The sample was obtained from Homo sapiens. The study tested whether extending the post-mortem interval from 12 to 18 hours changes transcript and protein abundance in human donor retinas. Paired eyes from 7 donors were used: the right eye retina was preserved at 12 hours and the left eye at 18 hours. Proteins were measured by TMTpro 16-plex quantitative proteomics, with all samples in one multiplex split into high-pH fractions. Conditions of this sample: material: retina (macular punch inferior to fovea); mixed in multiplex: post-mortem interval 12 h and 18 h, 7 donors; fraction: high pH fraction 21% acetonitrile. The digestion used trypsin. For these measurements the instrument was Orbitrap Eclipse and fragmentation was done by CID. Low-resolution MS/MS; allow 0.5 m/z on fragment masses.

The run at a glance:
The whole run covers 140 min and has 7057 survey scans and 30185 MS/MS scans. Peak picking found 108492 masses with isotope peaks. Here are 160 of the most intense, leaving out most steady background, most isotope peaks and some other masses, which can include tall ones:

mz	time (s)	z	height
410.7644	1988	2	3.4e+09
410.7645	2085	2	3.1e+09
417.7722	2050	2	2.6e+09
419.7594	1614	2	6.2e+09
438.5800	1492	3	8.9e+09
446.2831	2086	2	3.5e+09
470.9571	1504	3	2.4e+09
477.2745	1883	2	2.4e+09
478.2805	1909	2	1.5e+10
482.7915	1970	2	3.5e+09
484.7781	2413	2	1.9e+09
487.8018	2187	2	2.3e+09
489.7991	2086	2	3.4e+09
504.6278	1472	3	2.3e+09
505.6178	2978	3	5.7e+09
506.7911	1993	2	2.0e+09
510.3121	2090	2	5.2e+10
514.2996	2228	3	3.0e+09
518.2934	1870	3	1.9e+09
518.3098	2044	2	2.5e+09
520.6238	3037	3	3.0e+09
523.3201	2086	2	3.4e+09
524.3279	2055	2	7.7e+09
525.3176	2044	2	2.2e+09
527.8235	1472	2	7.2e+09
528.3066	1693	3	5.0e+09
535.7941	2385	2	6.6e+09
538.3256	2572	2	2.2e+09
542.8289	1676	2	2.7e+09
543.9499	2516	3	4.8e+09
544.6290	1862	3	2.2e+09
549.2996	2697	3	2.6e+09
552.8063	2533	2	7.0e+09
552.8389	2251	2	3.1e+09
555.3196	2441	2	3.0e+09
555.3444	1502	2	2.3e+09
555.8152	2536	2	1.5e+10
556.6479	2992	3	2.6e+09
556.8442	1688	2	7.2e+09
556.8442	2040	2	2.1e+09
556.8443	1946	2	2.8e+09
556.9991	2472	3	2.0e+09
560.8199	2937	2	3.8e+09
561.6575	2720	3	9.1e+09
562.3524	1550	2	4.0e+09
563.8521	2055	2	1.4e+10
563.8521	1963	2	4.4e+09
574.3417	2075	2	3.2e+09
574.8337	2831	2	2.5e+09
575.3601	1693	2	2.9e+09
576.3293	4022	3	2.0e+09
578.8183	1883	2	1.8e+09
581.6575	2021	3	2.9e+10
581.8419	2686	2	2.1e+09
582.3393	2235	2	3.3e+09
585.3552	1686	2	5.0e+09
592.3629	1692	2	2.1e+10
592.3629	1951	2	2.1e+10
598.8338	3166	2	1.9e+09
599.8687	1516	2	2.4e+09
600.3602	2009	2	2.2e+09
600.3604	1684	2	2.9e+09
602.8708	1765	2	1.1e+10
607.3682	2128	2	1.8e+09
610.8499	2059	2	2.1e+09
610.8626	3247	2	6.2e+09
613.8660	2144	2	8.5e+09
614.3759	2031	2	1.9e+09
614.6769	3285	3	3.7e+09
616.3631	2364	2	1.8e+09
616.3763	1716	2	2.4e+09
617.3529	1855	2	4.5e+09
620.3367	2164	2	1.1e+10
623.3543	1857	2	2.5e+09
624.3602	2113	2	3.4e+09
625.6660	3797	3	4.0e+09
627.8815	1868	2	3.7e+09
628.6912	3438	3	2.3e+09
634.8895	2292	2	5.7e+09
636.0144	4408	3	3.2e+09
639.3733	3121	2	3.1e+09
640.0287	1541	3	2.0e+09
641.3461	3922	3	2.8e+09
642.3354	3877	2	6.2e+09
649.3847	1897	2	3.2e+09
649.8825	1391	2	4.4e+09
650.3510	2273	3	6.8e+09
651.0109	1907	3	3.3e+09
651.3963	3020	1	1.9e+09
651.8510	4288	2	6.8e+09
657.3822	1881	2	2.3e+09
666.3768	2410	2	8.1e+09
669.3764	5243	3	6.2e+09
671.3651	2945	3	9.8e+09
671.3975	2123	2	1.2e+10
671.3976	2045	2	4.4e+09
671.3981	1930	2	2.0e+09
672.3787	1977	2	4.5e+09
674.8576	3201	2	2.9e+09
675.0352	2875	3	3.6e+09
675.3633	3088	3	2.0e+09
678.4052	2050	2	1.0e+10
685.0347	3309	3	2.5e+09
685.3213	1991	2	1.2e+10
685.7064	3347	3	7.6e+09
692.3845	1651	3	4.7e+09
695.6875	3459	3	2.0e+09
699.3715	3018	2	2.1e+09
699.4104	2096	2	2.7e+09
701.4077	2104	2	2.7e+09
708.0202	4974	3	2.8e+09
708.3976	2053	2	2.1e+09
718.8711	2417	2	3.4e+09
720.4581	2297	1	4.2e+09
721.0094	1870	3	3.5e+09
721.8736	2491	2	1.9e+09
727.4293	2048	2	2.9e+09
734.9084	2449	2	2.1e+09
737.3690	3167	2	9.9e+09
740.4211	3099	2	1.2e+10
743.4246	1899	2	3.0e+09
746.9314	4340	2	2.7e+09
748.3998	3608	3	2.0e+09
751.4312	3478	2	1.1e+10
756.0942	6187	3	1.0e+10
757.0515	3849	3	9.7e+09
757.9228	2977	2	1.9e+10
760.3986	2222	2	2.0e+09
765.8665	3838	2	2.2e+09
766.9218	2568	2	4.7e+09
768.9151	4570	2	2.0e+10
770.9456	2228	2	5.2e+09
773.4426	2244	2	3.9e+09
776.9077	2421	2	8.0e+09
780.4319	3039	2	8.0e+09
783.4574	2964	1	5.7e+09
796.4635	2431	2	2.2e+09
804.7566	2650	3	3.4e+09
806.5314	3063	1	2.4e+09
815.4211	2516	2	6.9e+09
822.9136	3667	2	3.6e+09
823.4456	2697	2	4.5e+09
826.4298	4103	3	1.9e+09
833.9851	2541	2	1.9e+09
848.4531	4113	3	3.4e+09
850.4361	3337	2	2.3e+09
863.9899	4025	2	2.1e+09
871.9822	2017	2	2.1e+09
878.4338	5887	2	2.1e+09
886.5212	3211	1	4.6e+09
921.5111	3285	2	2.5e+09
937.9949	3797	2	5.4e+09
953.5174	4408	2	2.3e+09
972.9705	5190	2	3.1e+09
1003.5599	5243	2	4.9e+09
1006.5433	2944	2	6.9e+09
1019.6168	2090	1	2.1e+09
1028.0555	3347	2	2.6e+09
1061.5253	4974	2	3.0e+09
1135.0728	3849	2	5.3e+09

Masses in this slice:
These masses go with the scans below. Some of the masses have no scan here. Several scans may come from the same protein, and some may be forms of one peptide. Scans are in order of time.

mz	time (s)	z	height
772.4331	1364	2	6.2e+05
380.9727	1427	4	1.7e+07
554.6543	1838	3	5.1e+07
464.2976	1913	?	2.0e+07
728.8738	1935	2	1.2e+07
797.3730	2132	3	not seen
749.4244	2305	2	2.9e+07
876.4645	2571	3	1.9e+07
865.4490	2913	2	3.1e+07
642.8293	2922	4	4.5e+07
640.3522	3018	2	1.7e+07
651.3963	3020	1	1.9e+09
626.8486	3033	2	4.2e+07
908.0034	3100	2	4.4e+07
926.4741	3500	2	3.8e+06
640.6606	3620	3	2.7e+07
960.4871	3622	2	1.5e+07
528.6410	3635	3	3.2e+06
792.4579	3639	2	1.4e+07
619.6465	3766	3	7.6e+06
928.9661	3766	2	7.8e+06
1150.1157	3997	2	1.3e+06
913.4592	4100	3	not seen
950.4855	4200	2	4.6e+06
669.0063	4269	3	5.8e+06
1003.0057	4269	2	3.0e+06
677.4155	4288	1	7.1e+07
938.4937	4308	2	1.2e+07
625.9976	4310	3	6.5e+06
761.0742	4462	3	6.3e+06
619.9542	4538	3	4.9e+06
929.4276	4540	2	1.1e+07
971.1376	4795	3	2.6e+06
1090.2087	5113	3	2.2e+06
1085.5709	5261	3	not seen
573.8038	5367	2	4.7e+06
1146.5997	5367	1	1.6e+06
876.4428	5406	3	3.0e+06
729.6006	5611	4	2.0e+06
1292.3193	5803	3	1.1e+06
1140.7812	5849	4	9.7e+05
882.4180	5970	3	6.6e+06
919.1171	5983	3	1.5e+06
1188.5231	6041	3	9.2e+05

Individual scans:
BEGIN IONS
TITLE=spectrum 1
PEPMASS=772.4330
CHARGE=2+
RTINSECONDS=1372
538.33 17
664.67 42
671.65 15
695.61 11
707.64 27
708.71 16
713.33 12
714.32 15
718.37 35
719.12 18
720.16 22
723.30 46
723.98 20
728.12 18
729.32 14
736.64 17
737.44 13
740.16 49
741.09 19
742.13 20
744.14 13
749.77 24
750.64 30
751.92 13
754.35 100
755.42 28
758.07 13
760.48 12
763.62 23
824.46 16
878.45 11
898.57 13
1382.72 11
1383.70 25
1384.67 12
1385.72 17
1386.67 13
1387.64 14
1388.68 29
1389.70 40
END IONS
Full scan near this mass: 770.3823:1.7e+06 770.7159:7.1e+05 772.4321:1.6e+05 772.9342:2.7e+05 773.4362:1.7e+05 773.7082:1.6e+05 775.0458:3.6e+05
Ion assignments: y2 +SK[TMTpro] 538.33; y5 +SAQ 824.46; b6 878.45; precursor-H2O^2 763.62
Best hit: [TMTpro]-AQSESAQSK[TMTpro], 0.90
Source protein: HLA class II histocompatibility antigen, DR beta 5 chain (HLA-DRB5, Q30154) (or a close relative)

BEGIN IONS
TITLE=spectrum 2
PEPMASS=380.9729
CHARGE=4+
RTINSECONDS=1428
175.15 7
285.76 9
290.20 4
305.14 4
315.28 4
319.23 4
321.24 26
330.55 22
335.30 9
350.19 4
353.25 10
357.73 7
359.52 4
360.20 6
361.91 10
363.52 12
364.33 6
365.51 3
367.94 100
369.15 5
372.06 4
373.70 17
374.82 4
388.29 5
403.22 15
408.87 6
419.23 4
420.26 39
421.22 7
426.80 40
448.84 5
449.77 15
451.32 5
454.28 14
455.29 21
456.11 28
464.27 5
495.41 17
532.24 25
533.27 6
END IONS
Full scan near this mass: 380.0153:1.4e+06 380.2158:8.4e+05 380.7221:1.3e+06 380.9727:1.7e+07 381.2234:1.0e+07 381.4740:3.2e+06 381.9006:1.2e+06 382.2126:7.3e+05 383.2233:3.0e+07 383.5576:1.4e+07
Ion assignments: y1 +R 175.15; y2 +D 290.20; y3 +I 403.22; y4 +E 532.24; y5^2 +H 335.30; y6^3 +K[TMTpro] 367.94; b1 +[TMTpro]-D 420.26; b2^2 +K[TMTpro] 426.80; b3^2 +H 495.41; b4^3 +E 373.70; b6^3 +ID 449.77; b1+i 421.22; y4+i 533.27
Best hit: [TMTpro]-DK[TMTpro]HEIDR, 0.98
Source protein: Beta-adrenergic receptor kinase 1 (GRK2, P25098) (or a close relative)

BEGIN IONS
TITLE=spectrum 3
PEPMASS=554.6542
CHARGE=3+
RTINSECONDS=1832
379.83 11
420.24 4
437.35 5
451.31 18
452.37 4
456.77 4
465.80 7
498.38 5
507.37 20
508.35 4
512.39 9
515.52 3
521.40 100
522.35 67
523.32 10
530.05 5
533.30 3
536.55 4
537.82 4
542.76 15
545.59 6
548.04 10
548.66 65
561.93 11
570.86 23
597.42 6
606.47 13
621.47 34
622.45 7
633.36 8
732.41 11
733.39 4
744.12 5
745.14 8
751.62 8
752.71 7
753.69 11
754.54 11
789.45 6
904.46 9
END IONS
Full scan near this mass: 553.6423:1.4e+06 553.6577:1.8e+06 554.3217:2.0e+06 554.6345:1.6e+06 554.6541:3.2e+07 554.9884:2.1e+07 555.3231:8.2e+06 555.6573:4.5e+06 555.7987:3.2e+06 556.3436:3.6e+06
Ion assignments: y1 +K[TMTpro] 451.31; y2 +A 522.35; y3 +V 621.47; y4^2 +H 379.83; y5^2 +N[Deamidated] 437.35; y6^2 +G 465.80; y7^2 +V 515.52; b1 +[TMTpro]-D 420.24; b4 +AAA 633.36; b5 +V 732.41; b6 +G 789.45; b7 +N[Deamidated] 904.46; b8^2 +H 521.40; b9^2 +V 570.86; b10^2 +A 606.47; b8-H2O^2 512.39; b9-H2O^2 561.93; precursor-H2O^3 548.66; y1+i 452.37; y2+i 523.32; y3+i 622.45; b5+i 733.39
Best hit: [TMTpro]-DAAAVGN[Deamidated]HVAK[TMTpro], 0.99
Source protein: NEDD8-activating enzyme E1 regulatory subunit (NAE1, Q13564)

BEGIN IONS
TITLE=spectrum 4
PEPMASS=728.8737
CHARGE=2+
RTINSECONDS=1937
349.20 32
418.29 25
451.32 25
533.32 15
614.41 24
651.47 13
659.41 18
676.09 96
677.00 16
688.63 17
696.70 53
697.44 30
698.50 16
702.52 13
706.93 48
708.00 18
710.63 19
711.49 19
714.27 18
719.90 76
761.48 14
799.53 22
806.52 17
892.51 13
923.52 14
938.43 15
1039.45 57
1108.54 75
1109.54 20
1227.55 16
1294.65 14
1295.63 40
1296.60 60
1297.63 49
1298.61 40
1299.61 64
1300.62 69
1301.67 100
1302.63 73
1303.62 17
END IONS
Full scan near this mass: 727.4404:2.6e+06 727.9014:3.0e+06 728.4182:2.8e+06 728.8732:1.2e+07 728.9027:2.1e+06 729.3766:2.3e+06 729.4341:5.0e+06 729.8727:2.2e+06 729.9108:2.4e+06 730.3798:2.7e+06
Ion assignments: y3 +SSR 349.20; y8 938.43; y9 +T 1039.45; b1 +[TMTpro]-I 418.29; b4 +TNQ 761.48; b5 +M 892.51; b7 +TD 1108.54; precursor-H2O^2 719.90; b7+i 1109.54
Best hit: [TMTpro]-ITNQMTDSSR, 0.99
Source protein: Disheveled-associated activator of morphogenesis 1 (DAAM1, Q9Y4D1)

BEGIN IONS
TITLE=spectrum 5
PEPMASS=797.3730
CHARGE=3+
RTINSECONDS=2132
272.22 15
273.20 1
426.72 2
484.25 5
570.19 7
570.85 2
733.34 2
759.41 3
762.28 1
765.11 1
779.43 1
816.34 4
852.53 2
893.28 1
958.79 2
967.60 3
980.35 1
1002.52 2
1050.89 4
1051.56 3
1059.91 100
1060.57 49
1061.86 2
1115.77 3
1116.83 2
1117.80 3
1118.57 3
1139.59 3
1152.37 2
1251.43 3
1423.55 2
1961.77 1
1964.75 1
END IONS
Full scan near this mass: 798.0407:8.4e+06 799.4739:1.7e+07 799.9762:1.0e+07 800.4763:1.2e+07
Ion assignments: y2 +PR 272.22; y12 1251.43; y14 +GD 1423.55; b2 +[TMTpro]-K[TMTpro]D 852.53; b2^2 426.72; b3 +D 967.60; b3^2 484.25; b5 +GD 1139.59; b5^2 570.19; b13^2 958.79; b15^2 +SD 1059.91; b15-H2O^2 1050.89
Best hit: [TMTpro]-K[TMTpro]DDGDSMC[Carbamidomethyl]GGPGMSDPR, 0.99
Source protein: CLIP-associating protein 2 (CLASP2, O75122)

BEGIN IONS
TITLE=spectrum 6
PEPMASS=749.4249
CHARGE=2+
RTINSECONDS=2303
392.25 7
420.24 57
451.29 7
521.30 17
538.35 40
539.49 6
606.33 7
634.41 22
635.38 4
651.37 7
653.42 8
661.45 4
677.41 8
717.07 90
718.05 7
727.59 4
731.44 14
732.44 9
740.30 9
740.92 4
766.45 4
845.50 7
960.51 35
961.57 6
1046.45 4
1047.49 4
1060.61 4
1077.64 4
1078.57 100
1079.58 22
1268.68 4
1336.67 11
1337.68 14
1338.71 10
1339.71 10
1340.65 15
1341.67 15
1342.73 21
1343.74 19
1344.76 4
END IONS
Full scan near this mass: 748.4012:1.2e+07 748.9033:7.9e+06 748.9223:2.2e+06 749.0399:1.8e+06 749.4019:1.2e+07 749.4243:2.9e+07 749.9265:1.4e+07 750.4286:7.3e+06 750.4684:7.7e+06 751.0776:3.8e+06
Ion assignments: y1 +K[TMTpro] 451.29; y2 +S 538.35; y3 +N[Deamidated] 653.42; y4 +L 766.45; y7 +PSQ 1078.57; b1 +[TMTpro]-D 420.24; b4 +PSQ 732.44; b5 +L 845.50; b6 +N[Deamidated] 960.51; b7 +S 1047.49; y2-NH3 521.30; y7-H2O 1060.61; a1 392.25; precursor-H2O^2 740.30; y2+i 539.49; b6+i 961.57; y7+i 1079.58
Best hit: [TMTpro]-DPSQLN[Deamidated]SK[TMTpro], 0.99
Source protein: THUMP domain-containing protein 1 (THUMPD1, Q9NXG2)

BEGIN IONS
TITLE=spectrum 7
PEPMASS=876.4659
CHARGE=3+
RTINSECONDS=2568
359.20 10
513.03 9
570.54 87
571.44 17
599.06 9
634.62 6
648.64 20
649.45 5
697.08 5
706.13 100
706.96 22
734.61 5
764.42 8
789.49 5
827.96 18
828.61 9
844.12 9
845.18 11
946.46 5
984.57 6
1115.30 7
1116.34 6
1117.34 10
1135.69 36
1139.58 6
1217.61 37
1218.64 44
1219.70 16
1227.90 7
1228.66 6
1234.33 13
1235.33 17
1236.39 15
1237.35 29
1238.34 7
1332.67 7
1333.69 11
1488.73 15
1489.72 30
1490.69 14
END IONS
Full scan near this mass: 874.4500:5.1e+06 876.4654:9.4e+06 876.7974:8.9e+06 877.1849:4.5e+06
Ion assignments: y3 +SPR 359.20; y8 845.18; y9 +T 946.46; y12 +GTL 1217.61; y13 +N[Deamidated] 1332.67; y15 +GV 1488.73; b4^2 513.03; b5 +N[Deamidated] 1139.58; b5^2 570.54; b6^2 +G 599.06; b7^2 +V 648.64; b8^2 +N[Deamidated] 706.13; b9^2 +G 734.61
Best hit: [TMTpro]-K[TMTpro]GTEN[Deamidated]GVN[Deamidated]GTLTSNVADSPR, 0.90
Source protein: Translocating chain-associated membrane protein 1 (TRAM1, Q15629)

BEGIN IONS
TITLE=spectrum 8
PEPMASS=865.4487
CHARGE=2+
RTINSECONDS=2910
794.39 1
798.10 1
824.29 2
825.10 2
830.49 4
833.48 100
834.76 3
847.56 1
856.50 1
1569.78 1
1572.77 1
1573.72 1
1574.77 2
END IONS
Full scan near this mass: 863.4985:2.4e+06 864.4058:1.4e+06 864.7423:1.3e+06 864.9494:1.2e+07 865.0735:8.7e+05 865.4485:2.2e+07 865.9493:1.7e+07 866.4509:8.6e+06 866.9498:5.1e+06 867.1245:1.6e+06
Ion assignments: no ion series assigned
Best hit: [TMTpro]-EM[Oxidation]NIQQLTNYR, 0.60
Source protein: Calretinin (CALB2, P22676), if the peptide is right

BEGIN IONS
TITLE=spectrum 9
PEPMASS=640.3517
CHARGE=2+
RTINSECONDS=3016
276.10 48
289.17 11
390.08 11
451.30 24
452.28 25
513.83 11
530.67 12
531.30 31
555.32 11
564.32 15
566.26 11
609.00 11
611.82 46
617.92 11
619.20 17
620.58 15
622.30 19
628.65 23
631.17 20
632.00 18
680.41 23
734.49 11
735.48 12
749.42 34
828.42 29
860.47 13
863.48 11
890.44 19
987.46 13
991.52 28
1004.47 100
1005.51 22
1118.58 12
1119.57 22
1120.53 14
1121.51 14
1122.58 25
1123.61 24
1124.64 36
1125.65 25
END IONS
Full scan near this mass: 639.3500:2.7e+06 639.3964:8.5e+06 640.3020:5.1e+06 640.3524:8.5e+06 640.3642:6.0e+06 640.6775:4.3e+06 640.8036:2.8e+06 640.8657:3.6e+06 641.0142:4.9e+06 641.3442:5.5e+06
Ion assignments: y2 +NR 289.17; y4 +LE 531.30; y7 +PAE 828.42; b1 +[TMTpro]-F 452.28; b4 +PAE 749.42; b6 +LE 991.52
Best hit: [TMTpro]-FPAELENR, 0.45
Source protein: Golgin subfamily A member 7 (GOLGA7, Q7Z5G4), if the peptide is right

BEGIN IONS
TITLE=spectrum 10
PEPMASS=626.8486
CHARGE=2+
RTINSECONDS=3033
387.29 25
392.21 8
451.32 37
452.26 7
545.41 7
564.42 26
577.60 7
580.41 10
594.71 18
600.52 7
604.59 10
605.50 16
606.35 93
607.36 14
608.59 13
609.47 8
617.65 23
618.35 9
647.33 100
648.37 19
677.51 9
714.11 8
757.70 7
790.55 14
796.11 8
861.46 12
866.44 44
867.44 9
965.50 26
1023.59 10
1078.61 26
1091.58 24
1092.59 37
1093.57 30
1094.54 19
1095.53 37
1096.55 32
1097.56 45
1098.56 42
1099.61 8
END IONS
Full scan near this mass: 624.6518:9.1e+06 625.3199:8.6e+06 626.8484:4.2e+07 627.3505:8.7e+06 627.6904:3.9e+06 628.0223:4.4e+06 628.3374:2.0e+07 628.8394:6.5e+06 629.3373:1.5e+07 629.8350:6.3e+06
Ion assignments: y3 +VLR 387.29; y5 +ME 647.33; y7 +VD 861.46; b1 +[TMTpro]-S 392.21; b3 +VD 606.35; b5 +ME 866.44; b6 +V 965.50; b7 +L 1078.61; precursor-H2O^2 617.65; b3+i 607.36; y5+i 648.37; b5+i 867.44
Best hit: [TMTpro]-SVDMEVLR, 0.98
Source protein: Synapsin-1 (SYN1, P17600)

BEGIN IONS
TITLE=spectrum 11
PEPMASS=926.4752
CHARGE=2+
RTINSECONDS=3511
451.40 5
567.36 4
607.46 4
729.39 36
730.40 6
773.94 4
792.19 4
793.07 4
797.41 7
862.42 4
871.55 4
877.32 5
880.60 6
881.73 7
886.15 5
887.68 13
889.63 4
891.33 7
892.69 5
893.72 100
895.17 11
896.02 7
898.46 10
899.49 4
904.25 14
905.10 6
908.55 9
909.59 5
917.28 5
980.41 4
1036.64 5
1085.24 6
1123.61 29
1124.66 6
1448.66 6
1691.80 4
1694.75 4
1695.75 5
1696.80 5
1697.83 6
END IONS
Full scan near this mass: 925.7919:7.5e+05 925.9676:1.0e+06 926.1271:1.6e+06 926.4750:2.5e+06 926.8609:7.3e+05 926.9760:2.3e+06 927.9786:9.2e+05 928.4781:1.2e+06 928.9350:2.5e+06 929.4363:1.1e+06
Ion assignments: y6 729.39; y12 1448.66; b5 880.60; b7 +QD 1123.61; b5-H2O 862.42; y6+i 730.40; b7+i 1124.66
Best hit: [TMTpro]-VFSLEQDPEEAQR, 0.90
Source protein: PH domain leucine-rich repeat-containing protein phosphatase 2 (PHLPP2, Q6ZVD8)

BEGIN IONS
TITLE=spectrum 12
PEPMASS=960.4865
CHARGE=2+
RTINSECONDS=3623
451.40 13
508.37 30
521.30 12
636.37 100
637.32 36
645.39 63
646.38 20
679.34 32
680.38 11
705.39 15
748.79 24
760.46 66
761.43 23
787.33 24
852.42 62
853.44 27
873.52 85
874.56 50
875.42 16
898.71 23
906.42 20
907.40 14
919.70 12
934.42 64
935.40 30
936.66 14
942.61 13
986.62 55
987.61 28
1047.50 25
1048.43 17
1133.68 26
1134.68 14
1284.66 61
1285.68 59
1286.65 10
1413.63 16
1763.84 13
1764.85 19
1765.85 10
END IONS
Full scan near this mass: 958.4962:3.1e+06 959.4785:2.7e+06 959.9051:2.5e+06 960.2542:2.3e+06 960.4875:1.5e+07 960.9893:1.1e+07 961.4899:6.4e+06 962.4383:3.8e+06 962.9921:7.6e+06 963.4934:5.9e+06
Ion assignments: y1 +K[TMTpro] 451.40; y2 +G 508.37; y3 +H 645.39; y4 +D 760.46; y5 +L 873.52; y6 +I 986.62; y7 +F 1133.68; y8 +C[Trioxidation] 1284.66; b2 +[TMTpro]-SE 521.30; b3 +D 636.37; b4 +C[Trioxidation] 787.33; b5 +F 934.42; b6 +I 1047.50; a5 906.42; b3+i 637.32; y3+i 646.38; y4+i 761.43; y5+i 874.56; b5+i 935.40; y6+i 987.61; b6+i 1048.43; y7+i 1134.68; y8+i 1285.68
Best hit: [TMTpro]-SEDC[Trioxidation]FILDHGK[TMTpro], 0.90
Source protein: Gelsolin (GSN, P06396)

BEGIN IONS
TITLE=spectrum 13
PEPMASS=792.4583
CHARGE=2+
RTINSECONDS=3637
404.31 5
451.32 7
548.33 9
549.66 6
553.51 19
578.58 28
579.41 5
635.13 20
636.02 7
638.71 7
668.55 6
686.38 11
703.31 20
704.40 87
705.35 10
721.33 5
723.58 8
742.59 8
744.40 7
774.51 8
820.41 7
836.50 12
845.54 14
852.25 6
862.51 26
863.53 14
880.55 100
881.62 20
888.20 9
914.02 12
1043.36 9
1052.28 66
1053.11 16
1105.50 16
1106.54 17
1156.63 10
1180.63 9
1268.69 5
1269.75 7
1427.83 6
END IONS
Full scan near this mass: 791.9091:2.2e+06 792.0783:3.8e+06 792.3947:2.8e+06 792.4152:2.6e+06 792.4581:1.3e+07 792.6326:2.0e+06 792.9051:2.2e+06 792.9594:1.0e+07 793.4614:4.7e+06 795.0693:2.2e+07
Ion assignments: y8 880.55; y11 +NAD 1180.63; b1 +[TMTpro]-V 404.31; b4 +NAD 704.40; b8 1156.63; y8-H2O 862.51; b4-H2O 686.38; b4+i 705.35; y8+i 881.62
Best hit: [TMTpro]-VNADPELLPGVR, 0.90
Source protein: Metabotropic glutamate receptor 6 (GRM6, O15303)

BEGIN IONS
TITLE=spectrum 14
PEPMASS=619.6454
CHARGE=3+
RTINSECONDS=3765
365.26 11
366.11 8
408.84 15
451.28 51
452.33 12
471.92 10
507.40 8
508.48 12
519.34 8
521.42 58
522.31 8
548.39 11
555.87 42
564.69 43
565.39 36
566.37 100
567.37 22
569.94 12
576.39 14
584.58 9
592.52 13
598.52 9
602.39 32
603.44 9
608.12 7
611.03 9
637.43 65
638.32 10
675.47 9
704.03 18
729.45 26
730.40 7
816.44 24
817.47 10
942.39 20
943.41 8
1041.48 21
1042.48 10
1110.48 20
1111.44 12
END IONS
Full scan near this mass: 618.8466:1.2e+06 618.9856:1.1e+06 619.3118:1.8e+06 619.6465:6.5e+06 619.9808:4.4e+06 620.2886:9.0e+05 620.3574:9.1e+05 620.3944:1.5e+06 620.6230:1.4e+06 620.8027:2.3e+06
Ion assignments: y1 +K[TMTpro] 451.28; y2 +D 566.37; y3 +Y 729.45; y3^2 365.26; y4 +S 816.44; y4^2 408.84; b5 942.39; b5^2 471.92; b6 +V 1041.48; b6^2 521.42; b7^2 +S 564.69; b7-H2O 1110.48; b7-H2O^2 555.87; b8-H2O^2 637.43; y1+i 452.33; y2+i 567.37; y3+i 730.40; y4+i 817.47; b5+i 943.41; b6+i 1042.48; b7-H2O+i 1111.44
Best hit: [TMTpro]-EMFDDVSYDK[TMTpro], 0.99
Source protein: Endoplasmic reticulum aminopeptidase 1 (ERAP1, Q9NZ08)

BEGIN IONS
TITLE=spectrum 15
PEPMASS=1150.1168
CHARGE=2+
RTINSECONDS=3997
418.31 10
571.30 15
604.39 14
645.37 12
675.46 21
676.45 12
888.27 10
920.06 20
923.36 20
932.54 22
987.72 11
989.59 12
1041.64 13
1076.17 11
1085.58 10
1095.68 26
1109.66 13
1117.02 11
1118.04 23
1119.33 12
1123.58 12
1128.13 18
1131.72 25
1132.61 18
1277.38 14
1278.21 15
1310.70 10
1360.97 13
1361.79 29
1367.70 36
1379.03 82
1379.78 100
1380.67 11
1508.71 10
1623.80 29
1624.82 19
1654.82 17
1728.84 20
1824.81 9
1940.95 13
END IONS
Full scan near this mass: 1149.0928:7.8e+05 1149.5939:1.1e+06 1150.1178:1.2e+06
Ion assignments: y5 571.30; y11 1085.58; y13 +PQ 1310.70; y14 +G 1367.70; y17 +GTE 1654.82; y19 +GL 1824.81; b4 645.37; b7 +GTE 932.54; b8 +G 989.59; b16 1728.84; b18 +PD 1940.95; y14-H2O^2 675.46
Best hit: [TMTpro]-GLGLGTEGPQGTGGLEPDLAR, 0.90
Source protein: E3 ubiquitin-protein ligase RNF31 (RNF31, Q96EP0)

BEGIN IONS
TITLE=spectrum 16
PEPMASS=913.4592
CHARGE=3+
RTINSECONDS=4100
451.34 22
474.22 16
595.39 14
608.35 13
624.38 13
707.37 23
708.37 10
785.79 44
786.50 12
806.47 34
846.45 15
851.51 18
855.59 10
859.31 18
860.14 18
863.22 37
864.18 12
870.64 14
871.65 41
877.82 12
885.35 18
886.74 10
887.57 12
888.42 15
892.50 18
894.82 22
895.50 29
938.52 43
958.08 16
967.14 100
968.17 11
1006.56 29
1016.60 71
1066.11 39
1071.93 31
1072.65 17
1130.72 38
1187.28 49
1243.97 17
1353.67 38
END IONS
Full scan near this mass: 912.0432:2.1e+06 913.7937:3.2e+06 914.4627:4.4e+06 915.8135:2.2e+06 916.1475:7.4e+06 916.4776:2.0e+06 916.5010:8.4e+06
Ion assignments: y1 +K[TMTpro] 451.34; y5 938.52; y11^2 785.79; y12^2 +M 851.51; y13^2 +S 894.82; y15^2 +GS 967.14; y16^2 +V 1016.60; y17^2 +V 1066.11; y18^2 +E 1130.72; y19^2 +I 1187.28; y20^2 +I 1243.97; b5 608.35; b6 +V 707.37; b7 +V 806.47; y15-H2O^2 958.08; y8^2 or b12-H2O^2 624.38; b6+i 708.37
Best hit: DHIIEVVGSSMPLIGDHQDEDK[TMTpro], 0.99
Source protein: Synapsin-1 (SYN1, P17600)

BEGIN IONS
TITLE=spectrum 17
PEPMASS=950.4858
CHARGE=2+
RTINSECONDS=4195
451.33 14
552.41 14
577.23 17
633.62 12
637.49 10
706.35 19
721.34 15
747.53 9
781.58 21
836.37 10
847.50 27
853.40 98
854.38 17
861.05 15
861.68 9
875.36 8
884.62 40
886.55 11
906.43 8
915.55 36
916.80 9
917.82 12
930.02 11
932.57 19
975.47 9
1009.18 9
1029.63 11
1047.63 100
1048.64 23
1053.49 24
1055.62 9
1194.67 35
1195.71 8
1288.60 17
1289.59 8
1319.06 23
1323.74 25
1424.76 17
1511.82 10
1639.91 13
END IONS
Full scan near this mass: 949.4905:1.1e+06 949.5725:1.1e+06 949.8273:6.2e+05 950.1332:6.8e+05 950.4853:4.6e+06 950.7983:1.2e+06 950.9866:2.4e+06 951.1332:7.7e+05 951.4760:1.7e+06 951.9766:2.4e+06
Ion assignments: y5 577.23; y6 +E 706.35; y7 +F 853.40; y9 +TV 1053.49; b5 847.50; b7 +TV 1047.63; b8 +F 1194.67; b9 +E 1323.74; b10 +T 1424.76; b11 +S 1511.82; b12 +Q 1639.91; y7-NH3 836.37; b7-H2O 1029.63; y7+i 854.38; b7+i 1048.64; b8+i 1195.71
Best hit: [TMTpro]-LSDQVTVFETSQQN, 0.99
Source protein: Trafficking protein particle complex subunit 8 (TRAPPC8, Q9Y2L5)

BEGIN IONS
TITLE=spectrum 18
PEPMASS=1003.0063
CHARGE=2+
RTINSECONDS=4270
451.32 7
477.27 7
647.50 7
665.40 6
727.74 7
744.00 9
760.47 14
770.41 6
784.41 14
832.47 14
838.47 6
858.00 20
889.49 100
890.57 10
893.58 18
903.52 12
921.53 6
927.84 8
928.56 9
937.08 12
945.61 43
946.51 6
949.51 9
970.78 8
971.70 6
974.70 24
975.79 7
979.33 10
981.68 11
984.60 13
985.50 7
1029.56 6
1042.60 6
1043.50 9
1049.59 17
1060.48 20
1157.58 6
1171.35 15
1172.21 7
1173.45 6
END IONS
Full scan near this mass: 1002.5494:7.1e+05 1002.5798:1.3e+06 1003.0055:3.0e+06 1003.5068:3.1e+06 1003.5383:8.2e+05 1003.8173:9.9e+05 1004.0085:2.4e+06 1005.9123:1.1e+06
Ion assignments: y9 1060.48; b5 832.47; b6 +I 945.61; b8 +PD 1157.58; b11^2 +HC[Carbamidomethyl]I 784.41; b12^2 +F 858.00; b13^2 +A 893.58; b14^2 +S 937.08; y9-NH3 1043.50
Best hit: [TMTpro]-EVEAVIPDHC[Carbamidomethyl]IFASN, 0.99
Source protein: Trifunctional enzyme subunit alpha, mitochondrial (HADHA, P40939)

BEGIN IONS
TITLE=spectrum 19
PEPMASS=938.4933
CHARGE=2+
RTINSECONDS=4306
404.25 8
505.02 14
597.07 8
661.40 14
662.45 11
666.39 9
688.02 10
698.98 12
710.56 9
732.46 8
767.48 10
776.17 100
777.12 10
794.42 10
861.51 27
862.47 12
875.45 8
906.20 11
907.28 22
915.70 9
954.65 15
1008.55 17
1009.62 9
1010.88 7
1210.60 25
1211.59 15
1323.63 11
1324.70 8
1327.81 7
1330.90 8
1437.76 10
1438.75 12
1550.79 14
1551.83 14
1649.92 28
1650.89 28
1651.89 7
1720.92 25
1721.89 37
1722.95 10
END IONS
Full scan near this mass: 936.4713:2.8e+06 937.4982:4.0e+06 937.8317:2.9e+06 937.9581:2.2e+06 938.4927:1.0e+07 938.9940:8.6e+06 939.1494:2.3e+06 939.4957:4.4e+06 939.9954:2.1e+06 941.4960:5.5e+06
Ion assignments: y6 666.39; b1 +[TMTpro]-V 404.25; b3 +EQ 661.40; b4 +A 732.46; b5 +E 861.51; b6 +F 1008.55; b8 +SD 1210.60; b9 +L 1323.63; b10 +N 1437.76; b11 +L 1550.79; b12 +V 1649.92; b13 +A 1720.92; b5+i 862.47; b6+i 1009.62; b8+i 1211.59; b9+i 1324.70; b11+i 1551.83; b12+i 1650.89
Best hit: [TMTpro]-VEQAEFSDLNLVAH, 0.99
Source protein: Synapsin-1 (SYN1, P17600)

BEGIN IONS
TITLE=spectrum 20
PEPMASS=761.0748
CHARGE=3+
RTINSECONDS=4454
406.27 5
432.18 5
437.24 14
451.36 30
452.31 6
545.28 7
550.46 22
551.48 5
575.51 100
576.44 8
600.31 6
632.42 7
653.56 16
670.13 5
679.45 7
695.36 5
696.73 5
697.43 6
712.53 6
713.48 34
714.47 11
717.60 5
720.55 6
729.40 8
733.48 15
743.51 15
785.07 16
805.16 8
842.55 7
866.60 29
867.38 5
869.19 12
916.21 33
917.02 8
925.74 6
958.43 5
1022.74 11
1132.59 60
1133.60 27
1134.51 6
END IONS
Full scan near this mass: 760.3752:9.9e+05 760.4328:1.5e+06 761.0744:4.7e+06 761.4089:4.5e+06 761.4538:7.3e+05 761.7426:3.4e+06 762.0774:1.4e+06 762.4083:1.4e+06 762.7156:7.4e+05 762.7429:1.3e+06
Ion assignments: y1 +K[TMTpro] 451.36; y2 +V 550.46; y3 +Y 713.48; y4 +E 842.55; y7^2 +PPL 575.51; y8^2 +R 653.56; y11^2 +DTS 805.16; y12^2 +Q 869.19; y13^2 +I 925.74; b3 +[Acetyl]-M[Oxidation]EL 432.18; b4 +I 545.28; b9 1132.59; b12^2 +PPL 720.55; b13^2 +E 785.07; b14^2 +Y 866.60; b15^2 +V 916.21; b8-H2O 958.43; y1+i 452.31; y2+i 551.48; y3+i 714.47; b9+i 1133.60
Best hit: [Acetyl]-M[Oxidation]ELIQDTSRPPLEYVK[TMTpro], 0.99
Source protein: Sulfotransferase 1A1 (SULT1A1, P50225) (or a close relative)

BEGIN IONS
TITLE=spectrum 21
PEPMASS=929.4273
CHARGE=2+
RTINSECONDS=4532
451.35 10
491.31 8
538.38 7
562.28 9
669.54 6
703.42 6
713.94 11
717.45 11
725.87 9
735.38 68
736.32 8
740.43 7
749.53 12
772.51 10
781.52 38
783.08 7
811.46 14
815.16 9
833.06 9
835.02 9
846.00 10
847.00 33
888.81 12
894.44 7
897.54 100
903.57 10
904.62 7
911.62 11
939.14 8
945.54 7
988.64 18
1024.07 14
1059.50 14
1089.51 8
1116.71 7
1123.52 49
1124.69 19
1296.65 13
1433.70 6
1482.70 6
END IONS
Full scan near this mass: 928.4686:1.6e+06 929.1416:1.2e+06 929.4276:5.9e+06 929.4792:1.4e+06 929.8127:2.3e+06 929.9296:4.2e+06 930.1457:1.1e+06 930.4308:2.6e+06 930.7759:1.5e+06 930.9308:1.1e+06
Ion assignments: y4 562.28; y9 1123.52; y12 +DED 1482.70; b2 +[TMTpro]-AD 491.31; b4 +ED 735.38; b6 +PI 945.54; b9 +M[Oxidation]GF 1296.65; b10 +H 1433.70; b11^2 +Q 781.52; b12^2 +M 847.00; b4-H2O 717.45; b4+i 736.32; y9+i 1124.69
Best hit: [TMTpro]-ADEDPIM[Oxidation]GFHQMF, 0.98
Source protein: Nuclear transport factor 2 (NUTF2, P61970)

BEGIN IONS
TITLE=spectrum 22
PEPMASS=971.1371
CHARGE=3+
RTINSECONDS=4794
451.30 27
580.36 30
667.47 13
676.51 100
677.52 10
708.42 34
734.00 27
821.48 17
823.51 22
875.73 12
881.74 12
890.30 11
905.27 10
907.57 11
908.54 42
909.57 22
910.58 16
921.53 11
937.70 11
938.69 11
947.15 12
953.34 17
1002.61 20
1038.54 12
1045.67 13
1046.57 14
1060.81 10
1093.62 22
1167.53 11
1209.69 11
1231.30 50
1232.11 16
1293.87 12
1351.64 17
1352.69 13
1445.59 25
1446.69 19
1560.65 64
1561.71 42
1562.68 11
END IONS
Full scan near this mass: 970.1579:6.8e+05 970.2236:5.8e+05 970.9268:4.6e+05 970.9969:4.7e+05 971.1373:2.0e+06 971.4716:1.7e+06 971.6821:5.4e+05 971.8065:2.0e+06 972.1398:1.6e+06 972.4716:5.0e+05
Ion assignments: y1 +K[TMTpro] 451.30; y2 +E 580.36; y3 +Q 708.42; y4 +L 821.48; y5 +S 908.54; y8 +PC[Carbamidomethyl]W 1351.64; y8^2 676.51; y9^2 +D 734.00; y12^2 +EDY 937.70; b4 823.51; b6 +SQ 1038.54; b7 +E 1167.53; b9 +DY 1445.59; b10 +D 1560.65; b13^2 +PC[Carbamidomethyl]W 1002.61; b17^2 1231.30; b15-H2O^2 1093.62; y8+i 1352.69; b9+i 1446.69; b10+i 1561.71
Best hit: [TMTpro]-EFLESQEDYDPC[Carbamidomethyl]WSLQEK[TMTpro], 0.99
Source protein: ADP-ribosylation factor GTPase-activating protein 1 (ARFGAP1, Q8N6T3)

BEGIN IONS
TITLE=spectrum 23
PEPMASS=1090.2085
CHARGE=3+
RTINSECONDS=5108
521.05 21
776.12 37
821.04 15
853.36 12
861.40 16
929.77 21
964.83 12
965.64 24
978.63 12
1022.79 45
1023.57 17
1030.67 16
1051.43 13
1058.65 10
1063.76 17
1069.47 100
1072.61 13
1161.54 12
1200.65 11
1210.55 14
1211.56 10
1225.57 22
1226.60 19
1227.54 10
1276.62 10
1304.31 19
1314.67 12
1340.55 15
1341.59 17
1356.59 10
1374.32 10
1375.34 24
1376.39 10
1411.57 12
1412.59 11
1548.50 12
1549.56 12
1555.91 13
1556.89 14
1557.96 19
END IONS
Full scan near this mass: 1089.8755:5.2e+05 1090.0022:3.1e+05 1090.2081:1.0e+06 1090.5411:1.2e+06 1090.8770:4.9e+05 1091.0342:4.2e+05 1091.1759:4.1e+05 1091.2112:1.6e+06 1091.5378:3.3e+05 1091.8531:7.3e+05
Ion assignments: y11 1225.57; y12 +N[Deamidated] 1340.55; y13 +A 1411.57; b5 861.40; b8 +FSD 1210.55; b11^2 +LNL 776.12; b14^2 +VAH 929.77; b16^2 +AN[Deamidated] 1022.79; b17^2 +G 1051.43; b8+i 1211.56; y11+i 1226.60; y13+i 1412.59
Best hit: [TMTpro]-VEQAEFSDLNLVAHAN[Deamidated]GGFSVDM[Oxidation]EVLR, 0.85
Source protein: Synapsin-1 (SYN1, P17600)

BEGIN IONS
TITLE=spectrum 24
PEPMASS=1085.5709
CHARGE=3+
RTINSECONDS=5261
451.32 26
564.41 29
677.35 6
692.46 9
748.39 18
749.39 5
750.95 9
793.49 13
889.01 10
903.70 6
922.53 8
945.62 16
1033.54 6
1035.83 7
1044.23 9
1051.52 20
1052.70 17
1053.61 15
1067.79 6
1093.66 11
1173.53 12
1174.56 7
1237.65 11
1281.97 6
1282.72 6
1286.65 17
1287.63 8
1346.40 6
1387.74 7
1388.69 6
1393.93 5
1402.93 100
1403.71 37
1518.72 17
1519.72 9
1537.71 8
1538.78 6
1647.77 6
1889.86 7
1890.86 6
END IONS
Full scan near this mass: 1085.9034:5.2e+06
Ion assignments: y1 +K[TMTpro] 451.32; y2 +I 564.41; y3 +Q 692.46; y4 +T 793.49; y5 +E 922.53; y6 +E 1051.52; y8 +SV 1237.65; b4 677.35; b5 +A 748.39; b9 1173.53; b10 +L 1286.65; b11 +T 1387.74; b12 +M 1518.72; b13 +E 1647.77; b14^2 +E 889.01; b15 +I 1889.86; b15^2 945.62; b21^2 1281.97; b22^2 +Q 1346.40; b23^2 +I 1402.93; y6-H2O 1033.54; b12-H2O^2 750.95; b17-H2O^2 1044.23; b18-H2O^2 1093.66; b23-H2O^2 1393.93; b5+i 749.39; b9+i 1174.56; b10+i 1287.63; b11+i 1388.69; b12+i 1519.72; b15+i 1890.86
Best hit: [TMTpro]-GEGEAPQSLLTMEEIQSVEETQIK[TMTpro], 0.99
Source protein: Beta-adrenergic receptor kinase 1 (GRK2, P25098)

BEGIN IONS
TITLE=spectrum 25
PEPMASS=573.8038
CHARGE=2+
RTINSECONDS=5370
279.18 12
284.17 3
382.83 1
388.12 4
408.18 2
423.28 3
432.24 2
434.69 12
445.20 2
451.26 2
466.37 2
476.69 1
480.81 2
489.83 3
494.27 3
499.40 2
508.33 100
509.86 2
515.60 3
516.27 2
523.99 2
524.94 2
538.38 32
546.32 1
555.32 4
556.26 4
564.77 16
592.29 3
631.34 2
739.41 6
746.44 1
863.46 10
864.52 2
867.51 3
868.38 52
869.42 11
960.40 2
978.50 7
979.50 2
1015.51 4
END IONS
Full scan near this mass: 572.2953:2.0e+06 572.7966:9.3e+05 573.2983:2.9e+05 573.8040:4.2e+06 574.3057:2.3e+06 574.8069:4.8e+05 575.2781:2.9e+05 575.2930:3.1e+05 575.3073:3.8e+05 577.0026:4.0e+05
Ion assignments: y2 +FL 279.18; y3 +E 408.18; y4 +F 555.32; b3 +[TMTpro]-ESA 592.29; b4 +F 739.41; b5 +E 868.38; b6 +F 1015.51; precursor-H2O^2 564.77; b5+i 869.42
Best hit: [TMTpro]-ESAFEFL, 0.98
Source protein: Malate dehydrogenase, cytoplasmic (MDH1, P40925)

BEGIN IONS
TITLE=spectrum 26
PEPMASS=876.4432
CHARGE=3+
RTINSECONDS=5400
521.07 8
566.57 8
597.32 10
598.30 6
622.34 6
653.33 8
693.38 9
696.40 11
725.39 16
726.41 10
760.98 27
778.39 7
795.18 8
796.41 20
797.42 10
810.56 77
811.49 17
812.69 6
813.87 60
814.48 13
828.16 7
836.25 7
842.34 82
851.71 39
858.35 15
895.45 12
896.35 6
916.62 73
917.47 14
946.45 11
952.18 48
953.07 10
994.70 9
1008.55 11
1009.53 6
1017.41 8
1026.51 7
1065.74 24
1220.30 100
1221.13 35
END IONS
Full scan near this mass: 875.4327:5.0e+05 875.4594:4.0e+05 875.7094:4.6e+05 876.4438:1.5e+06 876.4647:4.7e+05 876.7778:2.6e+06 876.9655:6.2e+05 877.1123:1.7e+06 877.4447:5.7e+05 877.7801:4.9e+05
Ion assignments: no ion series assigned
Best hit: no reliable match

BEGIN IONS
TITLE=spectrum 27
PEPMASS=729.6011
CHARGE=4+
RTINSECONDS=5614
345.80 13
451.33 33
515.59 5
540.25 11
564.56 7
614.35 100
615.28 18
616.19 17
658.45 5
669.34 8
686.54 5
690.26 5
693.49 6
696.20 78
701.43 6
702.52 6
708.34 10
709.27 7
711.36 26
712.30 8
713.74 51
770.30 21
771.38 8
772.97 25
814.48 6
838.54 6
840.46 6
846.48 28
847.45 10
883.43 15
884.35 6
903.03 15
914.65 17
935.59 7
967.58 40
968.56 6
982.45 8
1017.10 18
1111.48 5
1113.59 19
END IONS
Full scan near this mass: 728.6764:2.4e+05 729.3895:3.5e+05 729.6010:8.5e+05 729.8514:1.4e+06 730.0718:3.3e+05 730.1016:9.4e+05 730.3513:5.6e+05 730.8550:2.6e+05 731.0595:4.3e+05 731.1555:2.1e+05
Ion assignments: y4 540.25; y5 +E 669.34; y6 +T 770.30; y7 +L 883.43; y8 +V 982.45; y9 +E 1111.48; y11^2 +FL 686.54; y18^2 1113.59; b3 +[TMTpro]-NRN[Deamidated] 690.26; b3^2 345.80; b9^2 708.34; b10^2 +E 772.97; b11^2 +F 846.48; b12^2 +L 903.03; b13^2 +E 967.58; b14^2 +V 1017.10; b20^3 914.65; y6+i 771.38; y7+i 884.35
Best hit: [TMTpro]-NRN[Deamidated]GDENYM[Oxidation]EFLEVLTEHLDR, 0.85; else [TMTpro]-N[Deamidated]RNGDENYM[Oxidation]EFLEVLTEHLDR, 0.10
The doubt is over which residue is modified.
Source protein: Solute carrier family 12 member 5 (SLC12A5, Q9H2X9)

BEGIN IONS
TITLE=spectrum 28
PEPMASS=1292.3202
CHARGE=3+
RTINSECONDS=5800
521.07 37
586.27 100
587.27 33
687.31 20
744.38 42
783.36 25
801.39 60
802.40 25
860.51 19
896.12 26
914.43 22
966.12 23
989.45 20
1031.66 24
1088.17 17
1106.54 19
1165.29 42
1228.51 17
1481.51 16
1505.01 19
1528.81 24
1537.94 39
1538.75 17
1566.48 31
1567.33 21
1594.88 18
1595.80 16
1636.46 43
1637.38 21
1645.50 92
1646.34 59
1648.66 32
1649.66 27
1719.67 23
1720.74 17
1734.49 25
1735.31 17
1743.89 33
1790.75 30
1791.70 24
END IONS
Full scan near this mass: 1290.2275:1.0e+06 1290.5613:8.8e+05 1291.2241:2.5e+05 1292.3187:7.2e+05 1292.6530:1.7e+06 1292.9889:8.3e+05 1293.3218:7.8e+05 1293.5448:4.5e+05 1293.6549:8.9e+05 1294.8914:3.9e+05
Ion assignments: y5 586.27; y6 +T 687.31; y7 +G 744.38; y8 +G 801.39; y9 +L 914.43; y24^2 1228.51; b6 989.45; b12 1648.66; b13 +A 1719.67; b13^2 860.51; b14 +A 1790.75; b14^2 896.12; b17^2 +SAI 1031.66; b18^2 +L 1088.17; b25^2 1481.51; b26^2 +L 1537.94; b27^2 +G 1566.48; b28^2 +G 1594.88; b29^2 +T 1645.50; y8-H2O 783.36; b20-H2O^2 1165.29; b31-H2O^2 1734.49; y14 or b26-H2O^2 1528.81; y5+i 587.27; y8+i 802.40; b12+i 1649.66; b13+i 1720.74; b14+i 1791.70
Best hit: [TMTpro]-NWQGAQSTQDEVAASAILTAQLDEELGGTPVQSR, 0.90
Source protein: Gelsolin (GSN, P06396)

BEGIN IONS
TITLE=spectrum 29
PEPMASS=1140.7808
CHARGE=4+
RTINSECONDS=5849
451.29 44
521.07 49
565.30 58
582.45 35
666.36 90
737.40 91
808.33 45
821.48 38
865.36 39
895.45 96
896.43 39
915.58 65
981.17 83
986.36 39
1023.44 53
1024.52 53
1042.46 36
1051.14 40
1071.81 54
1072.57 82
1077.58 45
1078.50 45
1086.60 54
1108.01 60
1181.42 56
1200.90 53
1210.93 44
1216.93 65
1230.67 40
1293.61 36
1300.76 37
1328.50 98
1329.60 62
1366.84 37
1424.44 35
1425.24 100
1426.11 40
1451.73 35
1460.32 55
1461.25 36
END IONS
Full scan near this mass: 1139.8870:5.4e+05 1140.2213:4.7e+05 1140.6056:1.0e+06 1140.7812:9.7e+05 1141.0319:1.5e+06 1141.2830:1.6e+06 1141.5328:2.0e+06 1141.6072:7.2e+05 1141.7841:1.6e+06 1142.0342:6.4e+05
Ion assignments: y1 +K[TMTpro] 451.29; y2 +N 565.30; y3 +T 666.36; y4 +A 737.40; y5 +A 808.33; y6 +S 895.45; y13^2 821.48; y18^2 1086.60; y20^2 +DL 1200.90; y22^2 +SI 1300.76; b5 865.36; b7 +SA 1023.44; b9 +SA 1181.42; b10 +F 1328.50; b21^2 1230.67; b24^2 +EQM 1424.44; b25^2 +A 1460.32; y6+i 896.43; b10+i 1329.60
Best hit: [TMTpro]-SQSEESASAFSADDLMSIDLAEQMANDSDDSISAATNK[TMTpro], 0.90
Source protein: Double-strand break repair protein MRE11 (MRE11, P49959)

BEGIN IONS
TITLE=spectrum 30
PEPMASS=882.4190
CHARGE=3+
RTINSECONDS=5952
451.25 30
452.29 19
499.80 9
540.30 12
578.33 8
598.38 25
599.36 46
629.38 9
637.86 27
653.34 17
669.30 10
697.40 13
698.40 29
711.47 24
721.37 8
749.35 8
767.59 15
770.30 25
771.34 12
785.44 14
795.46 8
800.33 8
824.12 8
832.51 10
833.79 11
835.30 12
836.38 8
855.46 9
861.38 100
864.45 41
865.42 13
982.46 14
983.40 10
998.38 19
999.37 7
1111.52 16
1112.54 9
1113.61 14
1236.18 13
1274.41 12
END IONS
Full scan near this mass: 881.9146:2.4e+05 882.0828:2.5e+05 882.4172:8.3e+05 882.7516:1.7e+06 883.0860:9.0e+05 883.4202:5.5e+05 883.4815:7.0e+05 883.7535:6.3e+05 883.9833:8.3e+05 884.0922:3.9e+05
Compared with scan 27, this peptide measures about 270.14 Da lighter. Recurring here: scan 27's y4, y5, y6, y8, y9 and y18^2. Moved by the same mass, divided by the ion's charge: scan 27's b10^2 to 637.86 (b8^2 here), b11^2 to 711.47 (b9^2 here), b13^2 to 832.51 (b11^2 here).
Ion assignments: y4 540.30; y5 +E 669.30; y6 +T 770.30; y8 +VL 982.46; y9 +E 1111.52; y18^2 1113.61; b4 721.37; b5 +N 835.30; b6 +Y 998.38; b6^2 499.80; b8 +M[Oxidation]E 1274.41; b8^2 637.86; b9^2 +F 711.47; b11^2 +LE 832.51; b18^2 1236.18; y6+i 771.34; b5+i 836.38; y8+i 983.40; b6+i 999.37; y9+i 1112.54
Best hit: [TMTpro]-N[Deamidated]GDENYM[Oxidation]EFLEVLTEHLDR, 0.95
Source protein: Solute carrier family 12 member 5 (SLC12A5, Q9H2X9)

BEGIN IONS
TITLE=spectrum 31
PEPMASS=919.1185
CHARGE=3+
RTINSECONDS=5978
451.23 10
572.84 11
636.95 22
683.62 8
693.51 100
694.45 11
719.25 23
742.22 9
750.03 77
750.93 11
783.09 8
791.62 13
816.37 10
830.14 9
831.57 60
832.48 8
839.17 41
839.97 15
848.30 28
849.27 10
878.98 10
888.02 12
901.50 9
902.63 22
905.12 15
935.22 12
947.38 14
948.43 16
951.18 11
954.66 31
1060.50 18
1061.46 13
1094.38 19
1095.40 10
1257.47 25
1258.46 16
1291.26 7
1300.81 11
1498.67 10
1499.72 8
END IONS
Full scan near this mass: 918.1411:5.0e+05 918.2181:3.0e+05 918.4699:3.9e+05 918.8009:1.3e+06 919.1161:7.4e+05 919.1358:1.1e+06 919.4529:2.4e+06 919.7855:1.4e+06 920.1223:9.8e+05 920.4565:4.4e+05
Ion assignments: y6 719.25; y7 +E 848.30; y8 +V 947.38; y9 +F 1094.38; y10 +Y 1257.47; y12^2 +LI 742.22; b6 948.43; b8^2 +PV 572.84; b9^2 +Q 636.95; b10^2 +L 693.51; b11 +I 1498.67; b11^2 750.03; b12^2 +Y 831.57; b13^2 +F 905.12; b14^2 +V 954.66; b20^2 1291.26; b5-H2O 816.37; y7+i 849.27; y9+i 1095.40; y10+i 1258.46; b11+i 1499.72
Best hit: [TMTpro]-LEGDDNPVQLIYFVEDQDGER, 0.90
Source protein: UPF0606 protein KIAA1549 (KIAA1549, Q9HCM3)

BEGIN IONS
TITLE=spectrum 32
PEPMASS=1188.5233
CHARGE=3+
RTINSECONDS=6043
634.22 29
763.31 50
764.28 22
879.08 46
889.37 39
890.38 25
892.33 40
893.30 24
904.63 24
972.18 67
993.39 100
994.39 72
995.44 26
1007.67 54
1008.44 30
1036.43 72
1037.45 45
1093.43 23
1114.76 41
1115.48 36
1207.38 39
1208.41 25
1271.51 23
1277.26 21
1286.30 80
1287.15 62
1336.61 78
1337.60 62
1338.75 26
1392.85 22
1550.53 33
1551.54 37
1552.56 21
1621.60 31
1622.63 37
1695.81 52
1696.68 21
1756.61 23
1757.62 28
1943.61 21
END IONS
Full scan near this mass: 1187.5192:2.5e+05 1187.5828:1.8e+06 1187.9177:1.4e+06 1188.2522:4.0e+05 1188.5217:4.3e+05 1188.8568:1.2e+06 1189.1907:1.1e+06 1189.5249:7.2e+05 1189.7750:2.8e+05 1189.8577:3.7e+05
Ion assignments: y5 634.22; y6 +E 763.31; y7 +E 892.33; y8 +T 993.39; y10 +DV 1207.38; y13 +DVE 1550.53; y14 +A 1621.60; y15^2 +W 904.63; b5 889.37; b6 +F 1036.43; b14 1756.61; b14^2 879.08; b15^2 +W 972.18; b16^2 +A 1007.67; b18^2 +DV 1114.76; b21^2 +EDV 1286.30; b21-H2O^2 1277.26; b22^2 or y11 1336.61; y6+i 764.28; b5+i 890.38; y7+i 893.30; y8+i 994.39; b6+i 1037.45; y10+i 1208.41; y13+i 1551.54; y14+i 1622.63; b14+i 1757.62
Best hit: [TMTpro]-SGYNYFFSGGADDAWADVEDVTEEDC[Carbamidomethyl]ALR, 0.90
Source protein: Phosphatidylinositol-3,5-bisphosphate 3-phosphatase MTMR14 (MTMR14, Q8NCE2)

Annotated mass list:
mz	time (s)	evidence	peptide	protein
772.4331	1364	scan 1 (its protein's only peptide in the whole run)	[TMTpro]-AQSESAQSK[TMTpro]	HLA-DRB5 (or a close relative) (rests on one peptide)
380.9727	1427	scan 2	[TMTpro]-DK[TMTpro]HEIDR	GRK2 (or a close relative)
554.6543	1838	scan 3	[TMTpro]-DAAAVGN[Deamidated]HVAK[TMTpro]	NAE1
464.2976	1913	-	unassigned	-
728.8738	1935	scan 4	[TMTpro]-ITNQMTDSSR	DAAM1
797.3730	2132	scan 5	[TMTpro]-K[TMTpro]DDGDSMC[Carbamidomethyl]GGPGMSDPR	CLASP2
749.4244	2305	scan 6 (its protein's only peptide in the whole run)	[TMTpro]-DPSQLN[Deamidated]SK[TMTpro]	THUMPD1 (rests on one peptide)
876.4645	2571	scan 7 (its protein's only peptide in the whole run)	[TMTpro]-K[TMTpro]GTEN[Deamidated]GVN[Deamidated]GTLTSNVADSPR	TRAM1 (rests on one peptide)
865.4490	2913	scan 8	[TMTpro]-EM[Oxidation]NIQQLTNYR (uncertain)	CALB2, if the peptide is right
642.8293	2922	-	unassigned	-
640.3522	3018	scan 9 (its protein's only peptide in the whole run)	[TMTpro]-FPAELENR (only a guess)	GOLGA7, if the peptide is right (rests on one peptide)
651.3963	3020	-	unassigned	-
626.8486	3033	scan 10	[TMTpro]-SVDMEVLR	SYN1
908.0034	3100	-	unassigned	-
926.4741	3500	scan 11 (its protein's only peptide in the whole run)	[TMTpro]-VFSLEQDPEEAQR	PHLPP2 (rests on one peptide)
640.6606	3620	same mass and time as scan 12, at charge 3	[TMTpro]-SEDC[Trioxidation]FILDHGK[TMTpro]	GSN
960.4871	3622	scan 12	[TMTpro]-SEDC[Trioxidation]FILDHGK[TMTpro]	GSN
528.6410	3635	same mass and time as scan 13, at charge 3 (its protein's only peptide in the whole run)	[TMTpro]-VNADPELLPGVR	GRM6 (rests on one peptide)
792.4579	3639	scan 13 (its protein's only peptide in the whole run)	[TMTpro]-VNADPELLPGVR	GRM6 (rests on one peptide)
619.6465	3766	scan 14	[TMTpro]-EMFDDVSYDK[TMTpro]	ERAP1
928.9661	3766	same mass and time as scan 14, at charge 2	[TMTpro]-EMFDDVSYDK[TMTpro]	ERAP1
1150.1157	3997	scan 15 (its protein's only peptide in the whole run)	[TMTpro]-GLGLGTEGPQGTGGLEPDLAR	RNF31 (rests on one peptide)
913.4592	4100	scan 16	DHIIEVVGSSMPLIGDHQDEDK[TMTpro]	SYN1
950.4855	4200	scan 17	[TMTpro]-LSDQVTVFETSQQN	TRAPPC8
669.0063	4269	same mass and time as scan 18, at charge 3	[TMTpro]-EVEAVIPDHC[Carbamidomethyl]IFASN	HADHA
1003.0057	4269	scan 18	[TMTpro]-EVEAVIPDHC[Carbamidomethyl]IFASN	HADHA
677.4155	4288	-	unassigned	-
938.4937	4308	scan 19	[TMTpro]-VEQAEFSDLNLVAH	SYN1
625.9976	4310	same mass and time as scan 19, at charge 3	[TMTpro]-VEQAEFSDLNLVAH	SYN1
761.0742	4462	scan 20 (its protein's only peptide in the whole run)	[Acetyl]-M[Oxidation]ELIQDTSRPPLEYVK[TMTpro]	SULT1A1 (or a close relative) (rests on one peptide)
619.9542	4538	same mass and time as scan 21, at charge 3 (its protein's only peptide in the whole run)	[TMTpro]-ADEDPIM[Oxidation]GFHQMF	NUTF2 (rests on one peptide)
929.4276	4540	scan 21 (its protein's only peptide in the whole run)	[TMTpro]-ADEDPIM[Oxidation]GFHQMF	NUTF2 (rests on one peptide)
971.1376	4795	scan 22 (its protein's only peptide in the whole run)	[TMTpro]-EFLESQEDYDPC[Carbamidomethyl]WSLQEK[TMTpro]	ARFGAP1 (rests on one peptide)
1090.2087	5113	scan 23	[TMTpro]-VEQAEFSDLNLVAHAN[Deamidated]GGFSVDM[Oxidation]EVLR	SYN1
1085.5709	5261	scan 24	[TMTpro]-GEGEAPQSLLTMEEIQSVEETQIK[TMTpro]	GRK2
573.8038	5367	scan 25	[TMTpro]-ESAFEFL	MDH1
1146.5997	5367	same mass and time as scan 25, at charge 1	[TMTpro]-ESAFEFL	MDH1
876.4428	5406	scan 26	unassigned	-
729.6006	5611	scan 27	[TMTpro]-NRN[Deamidated]GDENYM[Oxidation]EFLEVLTEHLDR (site uncertain)	SLC12A5
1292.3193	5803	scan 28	[TMTpro]-NWQGAQSTQDEVAASAILTAQLDEELGGTPVQSR	GSN
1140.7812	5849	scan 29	[TMTpro]-SQSEESASAFSADDLMSIDLAEQMANDSDDSISAATNK[TMTpro]	MRE11
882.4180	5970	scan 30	[TMTpro]-N[Deamidated]GDENYM[Oxidation]EFLEVLTEHLDR	SLC12A5
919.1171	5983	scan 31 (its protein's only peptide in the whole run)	[TMTpro]-LEGDDNPVQLIYFVEDQDGER	KIAA1549 (rests on one peptide)
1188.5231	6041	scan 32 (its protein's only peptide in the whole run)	[TMTpro]-SGYNYFFSGGADDAWADVEDVTEEDC[Carbamidomethyl]ALR	MTMR14 (rests on one peptide)

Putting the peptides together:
- Scans 2 and 24: 2 peptides of Beta-adrenergic receptor kinase 1 (GRK2, P25098). These scans cover residues 398-404 and 592-615 of its 689 residues. 1 of the peptides could also come from a close relative.
- Scans 10, 16, 19 and 23: 4 peptides of Synapsin-1 (SYN1, P17600). These scans cover residues 143-169 and 382-403 of its 705 residues.
- Scans 12 and 28: 2 peptides of Gelsolin (GSN, P06396). These scans cover residues 328-338 and 492-525 of its 782 residues.
- Scans 27 and 30: 2 peptides of Solute carrier family 12 member 5 (SLC12A5, Q9H2X9). These scans cover residues 1103-1123 of its 1139 residues.